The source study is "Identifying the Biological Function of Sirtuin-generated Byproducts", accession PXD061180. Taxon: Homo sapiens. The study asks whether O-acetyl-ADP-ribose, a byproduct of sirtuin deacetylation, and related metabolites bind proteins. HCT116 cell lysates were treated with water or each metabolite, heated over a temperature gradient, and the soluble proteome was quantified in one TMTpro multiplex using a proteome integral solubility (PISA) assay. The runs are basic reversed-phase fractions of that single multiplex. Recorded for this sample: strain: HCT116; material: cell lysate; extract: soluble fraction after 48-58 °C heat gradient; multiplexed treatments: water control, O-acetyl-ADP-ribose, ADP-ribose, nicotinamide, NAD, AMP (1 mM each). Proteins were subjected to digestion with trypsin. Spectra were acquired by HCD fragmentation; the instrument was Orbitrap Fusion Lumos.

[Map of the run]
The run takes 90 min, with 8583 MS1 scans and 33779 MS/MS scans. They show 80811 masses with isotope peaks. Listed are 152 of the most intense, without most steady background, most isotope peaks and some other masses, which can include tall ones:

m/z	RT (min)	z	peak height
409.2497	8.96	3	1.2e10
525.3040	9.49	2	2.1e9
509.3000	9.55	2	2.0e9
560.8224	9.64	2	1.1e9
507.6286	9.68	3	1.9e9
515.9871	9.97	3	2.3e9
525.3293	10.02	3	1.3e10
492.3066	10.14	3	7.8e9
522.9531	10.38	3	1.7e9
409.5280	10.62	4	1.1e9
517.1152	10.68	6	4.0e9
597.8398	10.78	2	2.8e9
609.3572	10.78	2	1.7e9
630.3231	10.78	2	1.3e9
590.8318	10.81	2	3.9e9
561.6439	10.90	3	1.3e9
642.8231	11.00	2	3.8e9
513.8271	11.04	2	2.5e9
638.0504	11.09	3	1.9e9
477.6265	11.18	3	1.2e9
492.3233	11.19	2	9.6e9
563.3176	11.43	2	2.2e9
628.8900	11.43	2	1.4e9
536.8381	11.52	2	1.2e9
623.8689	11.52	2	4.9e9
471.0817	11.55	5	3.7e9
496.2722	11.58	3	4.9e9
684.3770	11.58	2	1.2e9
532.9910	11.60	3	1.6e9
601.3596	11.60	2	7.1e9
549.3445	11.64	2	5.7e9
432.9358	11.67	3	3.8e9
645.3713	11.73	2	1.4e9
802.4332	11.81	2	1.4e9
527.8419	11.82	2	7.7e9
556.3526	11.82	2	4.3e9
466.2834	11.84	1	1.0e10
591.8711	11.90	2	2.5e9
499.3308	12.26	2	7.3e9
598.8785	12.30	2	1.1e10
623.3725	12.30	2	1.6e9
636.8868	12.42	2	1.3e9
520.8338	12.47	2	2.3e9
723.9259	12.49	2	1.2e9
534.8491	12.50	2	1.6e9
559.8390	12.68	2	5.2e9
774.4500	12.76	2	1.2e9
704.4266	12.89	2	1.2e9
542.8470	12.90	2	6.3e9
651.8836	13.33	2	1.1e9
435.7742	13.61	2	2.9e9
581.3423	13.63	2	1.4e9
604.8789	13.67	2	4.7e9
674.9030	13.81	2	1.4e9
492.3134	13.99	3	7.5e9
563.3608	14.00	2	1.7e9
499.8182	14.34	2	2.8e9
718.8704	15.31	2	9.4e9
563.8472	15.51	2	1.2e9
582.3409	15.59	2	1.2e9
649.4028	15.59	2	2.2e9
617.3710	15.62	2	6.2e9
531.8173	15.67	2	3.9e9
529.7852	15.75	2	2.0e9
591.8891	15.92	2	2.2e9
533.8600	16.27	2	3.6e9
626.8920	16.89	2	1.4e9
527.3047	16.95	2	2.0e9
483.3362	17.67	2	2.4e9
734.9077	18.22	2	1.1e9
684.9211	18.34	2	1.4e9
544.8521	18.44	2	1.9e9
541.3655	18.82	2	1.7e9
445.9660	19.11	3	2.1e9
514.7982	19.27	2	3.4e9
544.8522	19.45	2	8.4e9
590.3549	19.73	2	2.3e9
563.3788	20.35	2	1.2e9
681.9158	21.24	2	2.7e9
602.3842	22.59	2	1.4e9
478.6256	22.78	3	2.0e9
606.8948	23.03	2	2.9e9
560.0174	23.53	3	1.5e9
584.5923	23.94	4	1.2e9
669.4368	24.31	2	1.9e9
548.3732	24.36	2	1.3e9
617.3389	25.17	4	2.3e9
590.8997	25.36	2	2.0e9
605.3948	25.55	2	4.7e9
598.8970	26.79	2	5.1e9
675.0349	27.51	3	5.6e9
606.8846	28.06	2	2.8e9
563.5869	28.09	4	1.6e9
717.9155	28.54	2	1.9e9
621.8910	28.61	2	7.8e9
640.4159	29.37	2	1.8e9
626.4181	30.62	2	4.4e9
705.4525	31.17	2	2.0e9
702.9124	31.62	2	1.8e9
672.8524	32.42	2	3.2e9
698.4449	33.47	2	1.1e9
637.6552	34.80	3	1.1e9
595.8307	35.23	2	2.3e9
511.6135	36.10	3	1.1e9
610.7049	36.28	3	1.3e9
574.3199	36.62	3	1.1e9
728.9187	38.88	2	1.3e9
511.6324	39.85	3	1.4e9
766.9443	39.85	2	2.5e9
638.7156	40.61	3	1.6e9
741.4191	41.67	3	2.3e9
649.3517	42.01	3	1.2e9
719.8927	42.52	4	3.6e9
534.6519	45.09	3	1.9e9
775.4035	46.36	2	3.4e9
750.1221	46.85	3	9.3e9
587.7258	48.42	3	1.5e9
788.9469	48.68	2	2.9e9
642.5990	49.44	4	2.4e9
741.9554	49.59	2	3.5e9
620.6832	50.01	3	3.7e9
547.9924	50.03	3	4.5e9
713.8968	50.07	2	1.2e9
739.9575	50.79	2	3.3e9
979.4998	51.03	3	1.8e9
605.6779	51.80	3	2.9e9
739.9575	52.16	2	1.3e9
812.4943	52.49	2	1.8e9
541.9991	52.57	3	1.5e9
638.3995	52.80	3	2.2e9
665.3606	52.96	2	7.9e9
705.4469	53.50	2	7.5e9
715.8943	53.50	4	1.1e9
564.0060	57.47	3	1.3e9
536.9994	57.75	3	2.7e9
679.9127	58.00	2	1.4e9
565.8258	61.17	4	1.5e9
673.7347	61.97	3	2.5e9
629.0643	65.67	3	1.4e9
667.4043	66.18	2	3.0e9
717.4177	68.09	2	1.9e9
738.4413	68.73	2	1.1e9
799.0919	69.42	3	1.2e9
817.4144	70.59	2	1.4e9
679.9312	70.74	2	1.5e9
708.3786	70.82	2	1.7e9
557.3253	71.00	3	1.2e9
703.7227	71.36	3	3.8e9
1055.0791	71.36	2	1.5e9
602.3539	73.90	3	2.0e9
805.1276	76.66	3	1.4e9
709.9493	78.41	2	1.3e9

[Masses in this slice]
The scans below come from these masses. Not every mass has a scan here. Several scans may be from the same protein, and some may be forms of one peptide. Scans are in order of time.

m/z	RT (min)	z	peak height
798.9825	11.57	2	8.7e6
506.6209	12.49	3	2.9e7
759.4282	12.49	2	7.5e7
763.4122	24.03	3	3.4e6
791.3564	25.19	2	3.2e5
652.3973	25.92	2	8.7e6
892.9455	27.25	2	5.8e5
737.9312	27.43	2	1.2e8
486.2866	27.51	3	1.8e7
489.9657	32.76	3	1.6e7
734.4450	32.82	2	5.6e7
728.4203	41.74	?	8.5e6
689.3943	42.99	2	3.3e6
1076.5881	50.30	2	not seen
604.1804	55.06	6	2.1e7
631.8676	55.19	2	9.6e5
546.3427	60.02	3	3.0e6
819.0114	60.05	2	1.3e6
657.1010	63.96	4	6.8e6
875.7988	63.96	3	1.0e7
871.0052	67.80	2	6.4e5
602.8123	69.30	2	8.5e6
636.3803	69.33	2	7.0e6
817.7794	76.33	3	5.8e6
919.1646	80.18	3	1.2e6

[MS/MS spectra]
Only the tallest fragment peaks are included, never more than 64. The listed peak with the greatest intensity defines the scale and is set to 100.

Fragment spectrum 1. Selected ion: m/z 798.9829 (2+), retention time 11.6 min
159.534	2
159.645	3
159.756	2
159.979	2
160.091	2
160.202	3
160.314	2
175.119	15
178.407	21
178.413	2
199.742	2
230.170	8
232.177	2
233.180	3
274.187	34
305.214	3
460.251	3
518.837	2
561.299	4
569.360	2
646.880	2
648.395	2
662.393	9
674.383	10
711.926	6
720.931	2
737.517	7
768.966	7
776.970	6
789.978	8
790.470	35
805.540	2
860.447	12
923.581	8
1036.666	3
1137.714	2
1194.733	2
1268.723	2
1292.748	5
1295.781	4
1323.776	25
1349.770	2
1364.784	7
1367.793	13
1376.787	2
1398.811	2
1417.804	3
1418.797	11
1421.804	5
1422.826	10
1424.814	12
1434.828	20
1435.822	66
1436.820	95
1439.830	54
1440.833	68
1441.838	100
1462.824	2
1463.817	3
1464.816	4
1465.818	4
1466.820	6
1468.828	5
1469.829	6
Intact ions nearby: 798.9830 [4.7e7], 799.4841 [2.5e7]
Best candidate: (tmtpro)-K(tmtpro)GEITGEVR
Confidence: toss-up, 50%
Other contenders: (tmtpro)-K(tmtpro)GELTGEVR [toss-up, 50%]
Mass alone cannot separate the I and L versions.
Protein: Filamin-A (FLNA, P21333) (or a close relative)
Peak assignments for the leading candidate: y1 175.12, y2 274.19, y4 460.25, y5 561.30, y6 674.38, y8 860.45, b1 737.52, b3 923.58, b4 1036.67, b4^2 518.84, b5 1137.71, b5^2 569.36, b6 1194.73, b7 1323.78, b7^2 662.39, b8^2 711.93, a7 1295.78, precursor-H2O^2 789.98, precursor-NH3^2 790.47, cleaved tag 305.21

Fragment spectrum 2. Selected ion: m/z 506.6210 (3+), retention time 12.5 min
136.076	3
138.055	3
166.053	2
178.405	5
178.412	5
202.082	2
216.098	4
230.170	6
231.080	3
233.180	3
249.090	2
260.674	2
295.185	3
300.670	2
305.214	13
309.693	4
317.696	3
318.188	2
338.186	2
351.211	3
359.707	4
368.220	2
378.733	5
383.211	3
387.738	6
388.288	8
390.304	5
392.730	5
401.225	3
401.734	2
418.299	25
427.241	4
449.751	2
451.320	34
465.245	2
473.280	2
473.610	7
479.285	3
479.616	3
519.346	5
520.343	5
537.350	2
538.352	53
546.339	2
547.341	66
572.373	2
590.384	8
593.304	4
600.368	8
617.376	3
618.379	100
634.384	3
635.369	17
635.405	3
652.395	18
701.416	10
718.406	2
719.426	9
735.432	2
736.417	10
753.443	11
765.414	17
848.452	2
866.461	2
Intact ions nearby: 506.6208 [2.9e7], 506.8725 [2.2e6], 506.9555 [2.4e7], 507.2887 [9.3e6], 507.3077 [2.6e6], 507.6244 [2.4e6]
Best candidate: (tmtpro)-LEAM(ox)TNSK(tmtpro)
Confidence: near certain, 99%
Protein: Vinculin (VCL, P18206)
Peak assignments: y1 451.32, y2 538.35, y3 652.40, y4 753.44, b1 418.30, b2 547.34, b3 618.38, b4 765.41, b5 866.46, y2-H2O 520.34, y2-H2O^2 260.67, y3-H2O 634.38, y3-NH3 635.37, y3-H2O^2 317.70, y3-NH3^2 318.19, y4-H2O 735.43, y4-NH3 736.42, y4-H2O^2 368.22, b3-H2O 600.37, b4-CH4SO 701.42, b5-H2O 848.45, a1 390.30, a2 519.35, a3 590.38, int. NS 202.08, int. TN 216.10, int. M(ox)T-H2O 231.08, int. M(ox)T 249.09, cleaved tag 305.21

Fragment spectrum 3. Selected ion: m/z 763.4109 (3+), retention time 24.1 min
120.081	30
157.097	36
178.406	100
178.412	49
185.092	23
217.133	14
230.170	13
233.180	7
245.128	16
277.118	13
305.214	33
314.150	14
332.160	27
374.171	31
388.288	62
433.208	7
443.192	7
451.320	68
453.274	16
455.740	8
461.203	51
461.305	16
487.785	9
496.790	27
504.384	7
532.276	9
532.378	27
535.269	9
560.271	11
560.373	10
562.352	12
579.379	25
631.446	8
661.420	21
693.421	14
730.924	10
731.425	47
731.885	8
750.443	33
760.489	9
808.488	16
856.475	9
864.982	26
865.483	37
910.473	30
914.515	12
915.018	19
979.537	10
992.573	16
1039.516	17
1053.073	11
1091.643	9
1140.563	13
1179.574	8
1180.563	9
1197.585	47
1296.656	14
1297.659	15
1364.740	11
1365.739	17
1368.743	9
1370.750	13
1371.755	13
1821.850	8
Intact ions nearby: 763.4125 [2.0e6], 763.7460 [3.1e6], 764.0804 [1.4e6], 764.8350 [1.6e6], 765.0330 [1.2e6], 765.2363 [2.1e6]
Best candidate: SPFEVK(tmtpro)VGTEC(cam)GNQK(tmtpro)
Confidence: near certain, 99%
Protein: Filamin-A (FLNA, P21333)
Peak assignments: y1 451.32, y2 579.38, y3 693.42, y4 750.44, y5 910.47, y5^2 455.74, y6 1039.52, y7 1140.56, y8 1197.59, y9 1296.66, y10^2 864.98, y11^2 914.52, b2 185.09, b3 332.16, b4 461.20, b5 560.27, b6 992.57, b6^2 496.79, b7 1091.64, y2-NH3 562.35, y8-H2O 1179.57, y8-NH3 1180.56, y10-NH3^2 856.48, b3-H2O 314.15, b4-H2O 443.19, b6-H2O^2 487.79, a2 157.10, a4 433.21, a5 532.28, int. PF-CO 217.13, int. PF 245.13, int. FE 277.12, int. PFE 374.17, int. VK(tmtpro)-CO 504.38, int. VK(tmtpro) 532.38, int. VK(tmtpro)V 631.45, int. EVK(tmtpro) 661.42, int. EVK(tmtpro)V 760.49, int. FEVK(tmtpro) 808.49, imm F 120.08, cleaved tag 305.21, y10^2 iso1 865.48, y11^2 iso1 915.02, y9 iso1 1297.66

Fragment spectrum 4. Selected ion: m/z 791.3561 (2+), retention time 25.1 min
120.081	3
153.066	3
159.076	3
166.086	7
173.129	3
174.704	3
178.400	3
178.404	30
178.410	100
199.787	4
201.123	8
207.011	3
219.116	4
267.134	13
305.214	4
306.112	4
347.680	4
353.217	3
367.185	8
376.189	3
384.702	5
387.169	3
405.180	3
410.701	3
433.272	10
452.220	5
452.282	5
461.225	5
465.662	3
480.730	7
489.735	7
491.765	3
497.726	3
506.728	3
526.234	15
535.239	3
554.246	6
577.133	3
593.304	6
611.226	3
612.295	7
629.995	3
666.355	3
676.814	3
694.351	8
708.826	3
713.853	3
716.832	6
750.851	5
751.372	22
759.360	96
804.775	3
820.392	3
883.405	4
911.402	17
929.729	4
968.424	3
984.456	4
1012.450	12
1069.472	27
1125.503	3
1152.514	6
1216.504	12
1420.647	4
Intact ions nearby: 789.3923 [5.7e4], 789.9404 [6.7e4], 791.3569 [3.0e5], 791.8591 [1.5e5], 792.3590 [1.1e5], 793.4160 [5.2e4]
Best candidate: (tmtpro)-QC(cam)TGC(cam)TGM(ox)VTF
Confidence: near certain, 99%
Protein: Cystathionine gamma-lyase (CTH, P32929)
Peak assignments: y1 166.09, y2 267.13, b1 433.27, b2 593.30, b3 694.35, b4 751.37, b5 911.40, b6 1012.45, b7 1069.47, b8 1216.50, b8-CH4SO 1152.51, a3 666.36, a5 883.41, a6 984.46, precursor-CH4SO^2 759.36, int. TGM(ox) 306.11, int. TGM(ox)V 405.18, imm F 120.08, cleaved tag 305.21

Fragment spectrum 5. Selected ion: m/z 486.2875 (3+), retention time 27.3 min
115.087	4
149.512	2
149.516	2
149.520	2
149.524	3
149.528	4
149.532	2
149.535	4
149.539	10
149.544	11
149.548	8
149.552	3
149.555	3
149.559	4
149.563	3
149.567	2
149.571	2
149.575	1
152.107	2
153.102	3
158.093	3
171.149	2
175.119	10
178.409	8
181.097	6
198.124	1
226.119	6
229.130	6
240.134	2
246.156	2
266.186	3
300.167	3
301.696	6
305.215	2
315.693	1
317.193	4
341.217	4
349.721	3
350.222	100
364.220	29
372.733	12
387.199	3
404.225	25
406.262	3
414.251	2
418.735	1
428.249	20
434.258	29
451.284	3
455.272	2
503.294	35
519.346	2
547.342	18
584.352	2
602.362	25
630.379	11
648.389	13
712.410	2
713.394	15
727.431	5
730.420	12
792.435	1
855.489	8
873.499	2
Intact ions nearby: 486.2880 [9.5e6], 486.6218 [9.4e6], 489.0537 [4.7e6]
Best candidate: (tmtpro)-ELT(-h2o)PQVVSAAR
Confidence: long shot, 30%
Protein: Vinculin (VCL, P18206), if the peptide is right
Peak assignments: y1 175.12, y2 246.16, y3 317.19, y4 404.23, y5 503.29, y6 602.36, y7 730.42, b1 434.26, b2 547.34, b3 630.38, b4 727.43, b5 855.49, y1-NH3 158.09, y2-NH3 229.13, y3-NH3 300.17, y4-NH3 387.20, y6-H2O 584.35, y7-H2O 712.41, y7-NH3 713.39, a1 406.26, a2 519.35, int. T(-h2o)P-CO 153.10, int. T(-h2o)P 181.10, int. PQ-CO 198.12, int. PQ 226.12, cleaved tag 305.22

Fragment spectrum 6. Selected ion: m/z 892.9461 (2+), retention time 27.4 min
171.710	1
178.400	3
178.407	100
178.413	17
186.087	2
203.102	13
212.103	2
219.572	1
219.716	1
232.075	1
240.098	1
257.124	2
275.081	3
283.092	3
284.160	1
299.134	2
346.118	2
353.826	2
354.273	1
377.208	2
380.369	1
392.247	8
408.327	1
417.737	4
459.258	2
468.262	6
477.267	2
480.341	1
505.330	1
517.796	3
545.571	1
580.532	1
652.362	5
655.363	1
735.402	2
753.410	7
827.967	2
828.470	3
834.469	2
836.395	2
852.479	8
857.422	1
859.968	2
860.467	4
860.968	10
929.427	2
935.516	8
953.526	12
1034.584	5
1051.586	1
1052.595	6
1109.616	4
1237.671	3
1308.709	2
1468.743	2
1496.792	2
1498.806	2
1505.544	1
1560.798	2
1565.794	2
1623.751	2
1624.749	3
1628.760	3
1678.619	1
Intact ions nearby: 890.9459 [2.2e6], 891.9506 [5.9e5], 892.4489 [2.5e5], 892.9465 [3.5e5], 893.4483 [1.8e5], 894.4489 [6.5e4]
Best candidate: (tmtpro)-SPYTVTVGQAC(cam)NPS
Confidence: near certain, 99%
Protein: Filamin-A (FLNA, P21333)
Peak assignments: y2 203.10, b1 392.25, b3 652.36, b4 753.41, b5 852.48, b6 953.53, b7 1052.60, b8 1109.62, b9 1237.67, b10 1308.71, b11 1468.74, y3-H2O 299.13, b4-H2O 735.40, b5-H2O 834.47, b6-H2O 935.52, b7-H2O 1034.58, int. GQA 257.12, int. AC(cam)N 346.12

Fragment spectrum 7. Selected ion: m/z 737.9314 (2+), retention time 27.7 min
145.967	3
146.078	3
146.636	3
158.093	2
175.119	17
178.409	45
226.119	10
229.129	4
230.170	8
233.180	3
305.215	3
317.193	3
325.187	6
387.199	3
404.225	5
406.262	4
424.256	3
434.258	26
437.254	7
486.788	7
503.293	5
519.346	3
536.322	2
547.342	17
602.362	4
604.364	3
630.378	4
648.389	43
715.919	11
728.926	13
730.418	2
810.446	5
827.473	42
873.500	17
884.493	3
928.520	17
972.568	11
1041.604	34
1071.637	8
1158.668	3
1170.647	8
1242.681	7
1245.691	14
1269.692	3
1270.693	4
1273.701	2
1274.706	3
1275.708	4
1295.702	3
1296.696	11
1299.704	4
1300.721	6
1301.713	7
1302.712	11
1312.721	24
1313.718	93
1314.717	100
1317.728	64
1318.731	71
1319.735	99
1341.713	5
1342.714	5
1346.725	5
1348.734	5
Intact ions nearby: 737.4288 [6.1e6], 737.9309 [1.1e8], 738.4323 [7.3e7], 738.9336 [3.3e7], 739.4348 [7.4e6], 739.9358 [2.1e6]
Best candidate: (tmtpro)-ELTPQVVSAAR
Confidence: near certain, 99%
Protein: Vinculin (VCL, P18206)
Peak assignments: y1 175.12, y3 317.19, y4 404.23, y5 503.29, y6 602.36, y7 730.42, y8 827.47, y9 928.52, y10 1041.60, b1 434.26, b2 547.34, b3 648.39, b5 873.50, b6 972.57, b7 1071.64, b8 1158.67, y1-NH3 158.09, y2-NH3 229.13, y4-NH3 387.20, y8-NH3 810.45, b3-H2O 630.38, a1 406.26, a2 519.35, precursor-H2O^2 728.93, int. PQV 325.19, int. PQVV 424.26, cleaved tag 305.22

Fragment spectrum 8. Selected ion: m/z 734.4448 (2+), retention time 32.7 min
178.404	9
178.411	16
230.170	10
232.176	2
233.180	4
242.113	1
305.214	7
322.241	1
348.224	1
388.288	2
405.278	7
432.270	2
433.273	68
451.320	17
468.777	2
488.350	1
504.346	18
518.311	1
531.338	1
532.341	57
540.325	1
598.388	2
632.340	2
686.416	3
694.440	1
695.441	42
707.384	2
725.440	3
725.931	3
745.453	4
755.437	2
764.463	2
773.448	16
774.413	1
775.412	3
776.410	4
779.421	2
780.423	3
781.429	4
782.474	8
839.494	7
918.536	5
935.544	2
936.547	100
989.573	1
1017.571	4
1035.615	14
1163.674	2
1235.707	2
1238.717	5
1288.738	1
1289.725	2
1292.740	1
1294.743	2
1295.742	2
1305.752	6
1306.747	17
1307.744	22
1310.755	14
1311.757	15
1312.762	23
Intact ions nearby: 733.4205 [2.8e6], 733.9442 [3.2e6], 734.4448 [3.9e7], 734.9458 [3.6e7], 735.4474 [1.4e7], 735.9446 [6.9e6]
Best candidate: (tmtpro)-QVPGSPFK(tmtpro)
Confidence: near certain, 99%
Protein: Filamin-A (FLNA, P21333)
Peak assignments: y1 451.32, y2 598.39, y3 695.44, y4 782.47, y5 839.49, y6 936.55, y6^2 468.78, y7 1035.62, y7^2 518.31, b1 433.27, b2 532.34, b4 686.42, b5 773.45, b7 1017.57, y4-H2O 764.46, y6-H2O 918.54, b5-H2O 755.44, a1 405.28, a2 504.35, a5 745.45, a7 989.57, precursor-H2O^2 725.44, precursor-NH3^2 725.93, int. PGS 242.11, cleaved tag 305.21

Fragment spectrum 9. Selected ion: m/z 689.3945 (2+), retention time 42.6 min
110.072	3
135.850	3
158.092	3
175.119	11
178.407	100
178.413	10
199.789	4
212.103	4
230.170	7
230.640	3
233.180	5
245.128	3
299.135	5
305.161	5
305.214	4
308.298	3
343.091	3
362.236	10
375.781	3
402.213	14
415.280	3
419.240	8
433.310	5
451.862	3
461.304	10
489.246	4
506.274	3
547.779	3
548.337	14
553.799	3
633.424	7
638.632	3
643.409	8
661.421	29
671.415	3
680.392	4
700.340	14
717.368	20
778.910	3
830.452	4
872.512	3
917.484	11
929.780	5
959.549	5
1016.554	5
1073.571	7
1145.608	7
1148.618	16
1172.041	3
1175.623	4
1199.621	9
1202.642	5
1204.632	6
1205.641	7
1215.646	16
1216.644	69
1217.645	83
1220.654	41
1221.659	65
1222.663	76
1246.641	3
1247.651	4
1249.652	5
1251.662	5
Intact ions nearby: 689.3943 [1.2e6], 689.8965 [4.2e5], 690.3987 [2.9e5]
Best candidate: (tmtpro)-GVSIPNSPFR
Confidence: near certain, 99%
Protein: Filamin-A (FLNA, P21333)
Peak assignments: y1 175.12, y3 419.24, y4 506.27, y6 717.37, y7 830.45, y8 917.48, y9 1016.55, b1 362.24, b2 461.30, b3 548.34, b4 661.42, b6 872.51, b7 959.55, y1-NH3 158.09, y2-NH3 305.16, y3-NH3 402.21, y4-NH3 489.25, y6-NH3 700.34, b4-H2O 643.41, a2 433.31, a4 633.42, precursor-H2O^2 680.39, int. PNS 299.14, cleaved tag 305.21

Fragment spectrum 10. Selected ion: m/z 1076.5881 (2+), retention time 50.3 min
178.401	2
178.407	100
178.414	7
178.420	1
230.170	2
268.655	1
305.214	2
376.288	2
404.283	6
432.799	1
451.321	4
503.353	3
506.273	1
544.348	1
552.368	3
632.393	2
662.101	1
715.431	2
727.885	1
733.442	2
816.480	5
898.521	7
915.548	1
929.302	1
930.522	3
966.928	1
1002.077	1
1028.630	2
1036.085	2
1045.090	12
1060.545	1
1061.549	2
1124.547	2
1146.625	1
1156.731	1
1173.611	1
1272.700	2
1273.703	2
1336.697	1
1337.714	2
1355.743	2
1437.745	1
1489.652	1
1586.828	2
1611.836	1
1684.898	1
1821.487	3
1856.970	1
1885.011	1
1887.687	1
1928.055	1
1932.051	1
Best candidate: (tmtpro)-VVETM(ox)EDLVTYTK(tmtpro)
Confidence: near certain, 99%
Protein: Vinculin (VCL, P18206)
Peak assignments: y1 451.32, y2 552.37, y3 715.43, y4 816.48, y5 915.55, y6 1028.63, y8 1272.70, b1 404.28, b2 503.35, b3 632.39, b4 733.44, b7 1124.55, b9 1336.70, b10 1437.75, y5-NH3 898.52, y9-CH4SO 1355.74, y12-CH4SO 1684.90, b7-CH4SO 1060.55, a1 376.29, cleaved tag 305.21, b7-CH4SO iso1 1061.55, y8 iso1 1273.70

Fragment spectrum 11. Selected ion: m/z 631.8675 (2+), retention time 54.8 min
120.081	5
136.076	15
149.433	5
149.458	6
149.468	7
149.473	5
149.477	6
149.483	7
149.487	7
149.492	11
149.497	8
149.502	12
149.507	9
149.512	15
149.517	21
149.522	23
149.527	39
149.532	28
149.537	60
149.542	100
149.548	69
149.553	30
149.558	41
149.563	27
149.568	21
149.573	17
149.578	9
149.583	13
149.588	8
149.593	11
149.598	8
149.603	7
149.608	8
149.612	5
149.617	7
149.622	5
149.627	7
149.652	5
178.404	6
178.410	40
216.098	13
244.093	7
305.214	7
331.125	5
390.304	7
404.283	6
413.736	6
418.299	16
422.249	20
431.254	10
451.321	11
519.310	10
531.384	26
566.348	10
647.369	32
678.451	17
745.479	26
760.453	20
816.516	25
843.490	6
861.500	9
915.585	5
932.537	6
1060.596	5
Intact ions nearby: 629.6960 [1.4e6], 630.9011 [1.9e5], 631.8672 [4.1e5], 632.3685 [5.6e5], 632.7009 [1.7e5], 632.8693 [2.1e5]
Best candidate: (tmtpro)-VDQLTAQLA
Confidence: likely, 80%
Protein: Vinculin (VCL, P18206), if the peptide is right
Peak assignments: b1 404.28, b2 519.31, b3 647.37, b4 760.45, b5 861.50, b6 932.54, b7 1060.60, b5-H2O 843.49, cleaved tag 305.21

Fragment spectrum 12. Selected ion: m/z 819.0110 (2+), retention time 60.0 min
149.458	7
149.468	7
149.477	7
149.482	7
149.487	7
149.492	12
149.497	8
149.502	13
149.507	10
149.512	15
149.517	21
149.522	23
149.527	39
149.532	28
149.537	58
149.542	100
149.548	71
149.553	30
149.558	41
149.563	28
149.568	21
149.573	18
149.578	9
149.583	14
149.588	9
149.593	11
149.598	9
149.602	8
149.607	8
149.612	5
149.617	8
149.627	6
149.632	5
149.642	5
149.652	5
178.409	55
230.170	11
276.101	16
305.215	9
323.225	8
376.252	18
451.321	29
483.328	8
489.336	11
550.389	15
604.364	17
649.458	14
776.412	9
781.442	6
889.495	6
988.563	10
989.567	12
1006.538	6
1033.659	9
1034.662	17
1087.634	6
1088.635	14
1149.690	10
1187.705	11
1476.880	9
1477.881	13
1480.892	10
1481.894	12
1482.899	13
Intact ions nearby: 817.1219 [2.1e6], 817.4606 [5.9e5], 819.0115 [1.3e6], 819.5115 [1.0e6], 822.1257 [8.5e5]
Best candidate: (tmtpro)-ALN(deam)GDLVVVK(tmtpro)
Confidence: very likely, 90%
Protein: DIS3-like exonuclease 2 (DIS3L2, Q8IYB7)
Peak assignments: y1 451.32, y2 550.39, y3 649.46, y7 1033.66, b1 376.25, b2 489.34, b3 604.36, b5 776.41, b6 889.50, b7 988.56, b8 1087.63, cleaved tag 305.22, b7 iso1 989.57

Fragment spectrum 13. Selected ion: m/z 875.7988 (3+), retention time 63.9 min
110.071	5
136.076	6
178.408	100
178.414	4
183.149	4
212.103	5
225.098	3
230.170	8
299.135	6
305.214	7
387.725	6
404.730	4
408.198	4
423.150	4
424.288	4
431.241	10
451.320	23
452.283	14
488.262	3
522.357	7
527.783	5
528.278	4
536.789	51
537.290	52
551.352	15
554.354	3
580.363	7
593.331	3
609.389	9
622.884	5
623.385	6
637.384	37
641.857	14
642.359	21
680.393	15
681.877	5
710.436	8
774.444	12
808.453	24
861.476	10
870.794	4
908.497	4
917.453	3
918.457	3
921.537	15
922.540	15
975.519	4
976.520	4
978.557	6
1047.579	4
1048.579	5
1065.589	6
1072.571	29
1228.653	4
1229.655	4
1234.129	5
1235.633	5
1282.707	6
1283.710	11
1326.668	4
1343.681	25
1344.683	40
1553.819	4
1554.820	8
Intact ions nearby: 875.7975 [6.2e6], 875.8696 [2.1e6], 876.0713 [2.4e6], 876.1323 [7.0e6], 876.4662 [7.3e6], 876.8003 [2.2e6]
Best candidate: (tmtpro)-FVEQLGSYDPLPNSHGEK(tmtpro)
Confidence: near certain, 99%
Protein: Small ribosomal subunit protein bS16m (MRPS16, Q9Y3D3)
Peak assignments: y1 451.32, y2 580.36, y3 637.38, y4 774.44, y4^2 387.73, y5 861.48, y5^2 431.24, y6 975.52, y6^2 488.26, y7 1072.57, y7^2 536.79, y8^2 593.33, y9 1282.71, y9^2 641.86, b1 452.28, b2 551.35, b3 680.39, b4 808.45, b5 921.54, b6 978.56, b7 1065.59, b8 1228.65, b9 1343.68, b11 1553.82, y7-H2O^2 527.78, y7-NH3^2 528.28, b7-H2O 1047.58, a1 424.29, int. PN 212.10, int. SH 225.10, int. PNS 299.14, int. GSYD 423.15, imm H 110.07, imm Y 136.08, cleaved tag 305.21, y7^2 iso1 537.29, y9^2 iso1 642.36, b5 iso1 922.54, y6 iso1 976.52, b7-H2O iso1 1048.58, b8 iso1 1229.66, b9 iso1 1344.68

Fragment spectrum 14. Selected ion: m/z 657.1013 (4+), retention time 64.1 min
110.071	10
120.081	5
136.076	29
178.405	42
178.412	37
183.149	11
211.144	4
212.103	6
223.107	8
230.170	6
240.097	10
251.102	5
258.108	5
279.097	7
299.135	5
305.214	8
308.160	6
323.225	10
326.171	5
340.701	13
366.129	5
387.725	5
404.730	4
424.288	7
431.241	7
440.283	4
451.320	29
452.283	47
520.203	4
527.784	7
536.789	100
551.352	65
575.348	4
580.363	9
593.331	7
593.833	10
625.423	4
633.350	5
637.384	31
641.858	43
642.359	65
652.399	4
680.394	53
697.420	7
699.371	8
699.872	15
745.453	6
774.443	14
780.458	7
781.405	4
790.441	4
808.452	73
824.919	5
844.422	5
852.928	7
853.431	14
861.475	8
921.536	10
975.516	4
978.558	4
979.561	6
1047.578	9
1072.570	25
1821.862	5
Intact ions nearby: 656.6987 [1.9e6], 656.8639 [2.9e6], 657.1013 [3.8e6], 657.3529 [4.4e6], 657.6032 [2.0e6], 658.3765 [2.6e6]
The same neutral mass as scan 13, in a different charge state and at about the same time. Shared peaks include that scan's y4^2, y5, y5^2, y6, y7, y7^2, y8^2 and y9^2.
Best candidate: (tmtpro)-FVEQLGSYDPLPNSHGEK(tmtpro)
Confidence: near certain, 99%
Protein: Small ribosomal subunit protein bS16m (MRPS16, Q9Y3D3)
Peak assignments: y1 451.32, y2 580.36, y3 637.38, y4 774.44, y4^2 387.73, y5 861.48, y5^2 431.24, y6 975.52, y7 1072.57, y7^2 536.79, y8^2 593.33, y9^2 641.86, y10^2 699.37, y13^2 852.93, b1 452.28, b2 551.35, b3 680.39, b4 808.45, b5 921.54, b6 978.56, y7-H2O^2 527.78, y9-NH3^2 633.35, y13-NH3^2 844.42, b4-H2O 790.44, b7-H2O 1047.58, a1 424.29, a3 652.40, a4 780.46, int. PL-CO 183.15, int. PL 211.14, int. PN 212.10, int. SY-CO 223.11, int. EQ-H2O 240.10, int. SY 251.10, int. EQ 258.11, int. YD 279.10, int. PNS 299.14, int. DPL 326.17, int. SYD 366.13, imm H 110.07, imm F 120.08, imm Y 136.08, cleaved tag 305.21, y8^2 iso1 593.83, y9^2 iso1 642.36, y13^2 iso1 853.43

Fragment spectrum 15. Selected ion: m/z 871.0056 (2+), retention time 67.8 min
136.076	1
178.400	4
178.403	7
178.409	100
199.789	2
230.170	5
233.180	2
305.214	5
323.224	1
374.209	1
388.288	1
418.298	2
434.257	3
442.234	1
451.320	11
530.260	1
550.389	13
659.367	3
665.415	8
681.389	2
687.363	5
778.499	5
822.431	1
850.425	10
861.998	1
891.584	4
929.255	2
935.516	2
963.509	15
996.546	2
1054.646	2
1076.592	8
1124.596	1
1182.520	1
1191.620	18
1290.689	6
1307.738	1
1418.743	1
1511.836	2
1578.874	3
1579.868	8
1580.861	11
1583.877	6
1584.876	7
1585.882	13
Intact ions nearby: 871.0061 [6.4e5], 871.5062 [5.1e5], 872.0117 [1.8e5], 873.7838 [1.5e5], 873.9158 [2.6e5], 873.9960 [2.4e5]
Best candidate: (tmtpro)-EN(-nh3)GVYLIDVK(tmtpro)
Confidence: likely, 70%
Protein: Filamin-A (FLNA, P21333), if the peptide is right
Peak assignments: y1 451.32, y2 550.39, y3 665.42, y4 778.50, y5 891.58, y6 1054.65, b1 434.26, b4 687.36, b5 850.43, b6 963.51, b7 1076.59, b8 1191.62, b9 1290.69, a4 659.37, a5 822.43, a6 935.52, precursor-H2O^2 862.00, imm Y 136.08, cleaved tag 305.21

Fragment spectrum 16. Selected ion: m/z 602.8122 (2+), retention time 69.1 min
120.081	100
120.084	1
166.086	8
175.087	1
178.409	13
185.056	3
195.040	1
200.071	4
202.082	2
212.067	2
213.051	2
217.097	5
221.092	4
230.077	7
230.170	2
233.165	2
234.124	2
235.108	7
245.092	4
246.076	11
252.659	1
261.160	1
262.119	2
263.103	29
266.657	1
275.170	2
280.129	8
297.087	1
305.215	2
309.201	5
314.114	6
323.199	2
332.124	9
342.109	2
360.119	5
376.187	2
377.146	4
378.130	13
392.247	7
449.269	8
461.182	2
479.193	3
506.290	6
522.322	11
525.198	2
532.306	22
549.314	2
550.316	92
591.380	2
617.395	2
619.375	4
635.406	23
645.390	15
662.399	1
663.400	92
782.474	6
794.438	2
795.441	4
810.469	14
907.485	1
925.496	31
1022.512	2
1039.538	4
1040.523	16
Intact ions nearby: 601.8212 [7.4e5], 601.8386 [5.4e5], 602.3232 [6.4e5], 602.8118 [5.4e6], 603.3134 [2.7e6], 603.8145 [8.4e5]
Best candidate: (tmtpro)-SGTIFDNF
Confidence: near certain, 99%
Protein: Calreticulin (CALR, P27797) (or a close relative)
Peak assignments: y1 166.09, y2 280.13, b1 392.25, b2 449.27, b3 550.32, b4 663.40, b5 810.47, b6 925.50, b7 1039.54, y2-H2O 262.12, y2-NH3 263.10, y3-H2O 377.15, y3-NH3 378.13, y4-NH3 525.20, b3-H2O 532.31, b4-H2O 645.39, b6-H2O 907.49, b7-NH3 1022.51, a3 522.32, a4 635.41, a5 782.47, int. DN-CO 202.08, int. DN 230.08, int. IF-CO 233.17, int. IF 261.16, int. IFD 376.19, imm F 120.08, cleaved tag 305.22

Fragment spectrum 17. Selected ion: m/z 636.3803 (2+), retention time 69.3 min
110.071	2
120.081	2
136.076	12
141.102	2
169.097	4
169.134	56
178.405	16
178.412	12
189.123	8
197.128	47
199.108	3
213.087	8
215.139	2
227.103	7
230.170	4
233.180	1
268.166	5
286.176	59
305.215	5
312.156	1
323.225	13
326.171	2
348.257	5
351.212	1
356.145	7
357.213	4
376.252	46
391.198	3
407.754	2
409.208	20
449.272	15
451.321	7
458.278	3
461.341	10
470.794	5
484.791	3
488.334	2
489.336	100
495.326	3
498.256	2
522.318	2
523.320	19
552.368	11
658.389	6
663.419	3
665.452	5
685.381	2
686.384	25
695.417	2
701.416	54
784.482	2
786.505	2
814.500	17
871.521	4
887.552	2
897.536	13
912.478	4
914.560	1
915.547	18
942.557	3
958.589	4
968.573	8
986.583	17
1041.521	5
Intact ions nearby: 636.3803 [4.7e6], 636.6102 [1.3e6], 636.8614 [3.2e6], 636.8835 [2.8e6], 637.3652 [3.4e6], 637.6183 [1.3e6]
Best candidate: (tmtpro)-AIPDLTAPVA
Confidence: near certain, 99%
Protein: Vinculin (VCL, P18206)
Peak assignments: y2 189.12, y3 286.18, y4 357.21, b1 376.25, b2 489.34, b4 701.42, b5 814.50, b6 915.55, b7 986.58, y3-H2O 268.17, b6-H2O 897.54, b7-H2O 968.57, a1 348.26, a2 461.34, a5 786.51, a6 887.55, a7 958.59, int. AP-CO 141.10, int. AP 169.10, int. PV-CO 169.13, int. PV 197.13, int. PD 213.09, int. LT 215.14, int. IPD 326.17, int. PDLTA 498.26, cleaved tag 305.22

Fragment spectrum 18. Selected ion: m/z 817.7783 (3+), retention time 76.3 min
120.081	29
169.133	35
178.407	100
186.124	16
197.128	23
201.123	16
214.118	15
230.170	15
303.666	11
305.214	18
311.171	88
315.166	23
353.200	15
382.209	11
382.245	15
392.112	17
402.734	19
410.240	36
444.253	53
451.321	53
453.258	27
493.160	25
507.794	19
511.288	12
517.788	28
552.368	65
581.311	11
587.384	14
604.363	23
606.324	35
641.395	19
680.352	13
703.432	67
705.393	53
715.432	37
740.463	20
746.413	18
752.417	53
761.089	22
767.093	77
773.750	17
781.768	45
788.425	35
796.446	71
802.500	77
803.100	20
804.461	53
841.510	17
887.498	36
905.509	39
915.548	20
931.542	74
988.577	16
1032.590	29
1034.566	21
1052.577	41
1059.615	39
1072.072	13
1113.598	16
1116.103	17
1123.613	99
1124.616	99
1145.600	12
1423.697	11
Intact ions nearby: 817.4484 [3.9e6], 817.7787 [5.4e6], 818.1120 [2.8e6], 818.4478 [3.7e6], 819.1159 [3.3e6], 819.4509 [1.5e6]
Relative to scan 10, this peptide measures about 299.15 Da heavier. The peaks in common include scan 10's y1, y2, y3 and y5. Shifted by that mass: scan 10's b1 to 703.43 (b4 here), b2 to 802.50 (b5 here), b3 to 931.54 (b6 here), b4 to 1032.59 (b7 here), b7 to 1423.70 (b10 here).
Best candidate: (tmtpro)-VAEVVETM(ox)EDLVTYTK(tmtpro)
Confidence: near certain, 99%
Protein: Vinculin (VCL, P18206)
Peak assignments: y1 451.32, y2 552.37, y3 715.43, y5 915.55, b3 604.36, b4 703.43, b5 802.50, b6 931.54, b7 1032.59, b10 1423.70, precursor-CH4SO^3 796.45, int. M(ox)ED 392.11, int. TM(ox)ED 493.16, cleaved tag 305.21

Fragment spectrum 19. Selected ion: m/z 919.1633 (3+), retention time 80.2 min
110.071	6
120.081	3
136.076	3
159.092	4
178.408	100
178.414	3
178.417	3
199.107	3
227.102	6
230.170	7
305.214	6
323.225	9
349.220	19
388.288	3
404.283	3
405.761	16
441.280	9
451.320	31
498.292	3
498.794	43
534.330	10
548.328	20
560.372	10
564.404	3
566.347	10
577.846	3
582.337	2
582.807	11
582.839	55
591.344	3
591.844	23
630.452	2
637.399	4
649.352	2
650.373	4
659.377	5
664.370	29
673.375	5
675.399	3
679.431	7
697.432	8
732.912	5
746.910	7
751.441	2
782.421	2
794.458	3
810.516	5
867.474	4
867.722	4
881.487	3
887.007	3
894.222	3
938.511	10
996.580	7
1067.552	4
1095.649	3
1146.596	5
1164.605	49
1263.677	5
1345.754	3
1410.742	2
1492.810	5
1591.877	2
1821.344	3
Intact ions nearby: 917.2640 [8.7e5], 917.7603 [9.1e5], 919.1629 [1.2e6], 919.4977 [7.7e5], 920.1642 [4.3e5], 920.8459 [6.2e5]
Best candidate: (tmtpro)-VGVHIADVSYFVPEGSDLDK(tmtpro)
Confidence: near certain, 99%
Protein: DIS3-like exonuclease 2 (DIS3L2, Q8IYB7)
Peak assignments: y1 451.32, y2 566.35, y3 679.43, y4 794.46, y5 881.49, y6 938.51, y7 1067.55, y8 1164.61, y8^2 582.81, y9 1263.68, y10 1410.74, b1 404.28, b3 560.37, b4 697.43, b4^2 349.22, b5 810.52, b5^2 405.76, b6^2 441.28, b7 996.58, b7^2 498.79, b8 1095.65, b8^2 548.33, b9^2 591.84, b10 1345.75, b10^2 673.38, b11 1492.81, b11^2 746.91, b12 1591.88, y8-H2O 1146.60, b9-H2O^2 582.84, b10-H2O^2 664.37, int. PE-CO 199.11, int. PE 227.10, imm H 110.07, imm F 120.08, imm Y 136.08, cleaved tag 305.21

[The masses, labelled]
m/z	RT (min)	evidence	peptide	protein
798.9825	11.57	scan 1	(tmtpro)-K(tmtpro)GEITGEVR (I or L uncertain)	FLNA (or a close relative)
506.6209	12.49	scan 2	(tmtpro)-LEAM(ox)TNSK(tmtpro)	VCL
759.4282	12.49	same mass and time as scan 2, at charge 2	(tmtpro)-LEAM(ox)TNSK(tmtpro)	VCL
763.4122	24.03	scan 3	SPFEVK(tmtpro)VGTEC(cam)GNQK(tmtpro)	FLNA
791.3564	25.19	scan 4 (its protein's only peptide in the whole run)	(tmtpro)-QC(cam)TGC(cam)TGM(ox)VTF	CTH (rests on one peptide)
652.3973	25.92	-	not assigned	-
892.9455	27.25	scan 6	(tmtpro)-SPYTVTVGQAC(cam)NPS	FLNA
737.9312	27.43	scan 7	(tmtpro)-ELTPQVVSAAR	VCL
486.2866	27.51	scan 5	(tmtpro)-ELT(-h2o)PQVVSAAR (only a guess)	VCL, if the peptide is right
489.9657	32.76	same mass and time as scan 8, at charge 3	(tmtpro)-QVPGSPFK(tmtpro)	FLNA
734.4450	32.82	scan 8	(tmtpro)-QVPGSPFK(tmtpro)	FLNA
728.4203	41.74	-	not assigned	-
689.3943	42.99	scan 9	(tmtpro)-GVSIPNSPFR	FLNA
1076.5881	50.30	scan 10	(tmtpro)-VVETM(ox)EDLVTYTK(tmtpro)	VCL
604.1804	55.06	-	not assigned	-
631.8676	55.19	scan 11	(tmtpro)-VDQLTAQLA (uncertain)	VCL, if the peptide is right
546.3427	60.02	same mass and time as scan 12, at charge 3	(tmtpro)-ALN(deam)GDLVVVK(tmtpro)	DIS3L2
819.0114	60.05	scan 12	(tmtpro)-ALN(deam)GDLVVVK(tmtpro)	DIS3L2
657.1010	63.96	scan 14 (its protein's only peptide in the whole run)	(tmtpro)-FVEQLGSYDPLPNSHGEK(tmtpro)	MRPS16 (rests on one peptide)
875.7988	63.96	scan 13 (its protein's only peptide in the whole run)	(tmtpro)-FVEQLGSYDPLPNSHGEK(tmtpro)	MRPS16 (rests on one peptide)
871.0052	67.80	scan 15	(tmtpro)-EN(-nh3)GVYLIDVK(tmtpro) (uncertain)	FLNA, if the peptide is right
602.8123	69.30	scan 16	(tmtpro)-SGTIFDNF	CALR (or a close relative)
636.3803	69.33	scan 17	(tmtpro)-AIPDLTAPVA	VCL
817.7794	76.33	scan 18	(tmtpro)-VAEVVETM(ox)EDLVTYTK(tmtpro)	VCL
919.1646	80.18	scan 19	(tmtpro)-VGVHIADVSYFVPEGSDLDK(tmtpro)	DIS3L2

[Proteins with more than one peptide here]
- Scans 1, 3, 6, 8 and 9: 5 peptides of Filamin-A (FLNA, P21333). These scans cover residues 468-481, 564-578, 751-760, 1432-1439 and 1801-1809 of its 2647 residues. 1 of the peptides could also come from a close relative. Scan 15 may belong here too.
- Scans 2, 7, 10, 17 and 18: 5 peptides of Vinculin (VCL, P18206). These scans cover residues 36-45, 147-162, 374-381 and 670-680 of its 1134 residues. Scans 5 and 11 may belong here too.
- Scans 12 and 19: 2 peptides of DIS3-like exonuclease 2 (DIS3L2, Q8IYB7). These scans cover residues 105-114 and 406-425 of its 885 residues.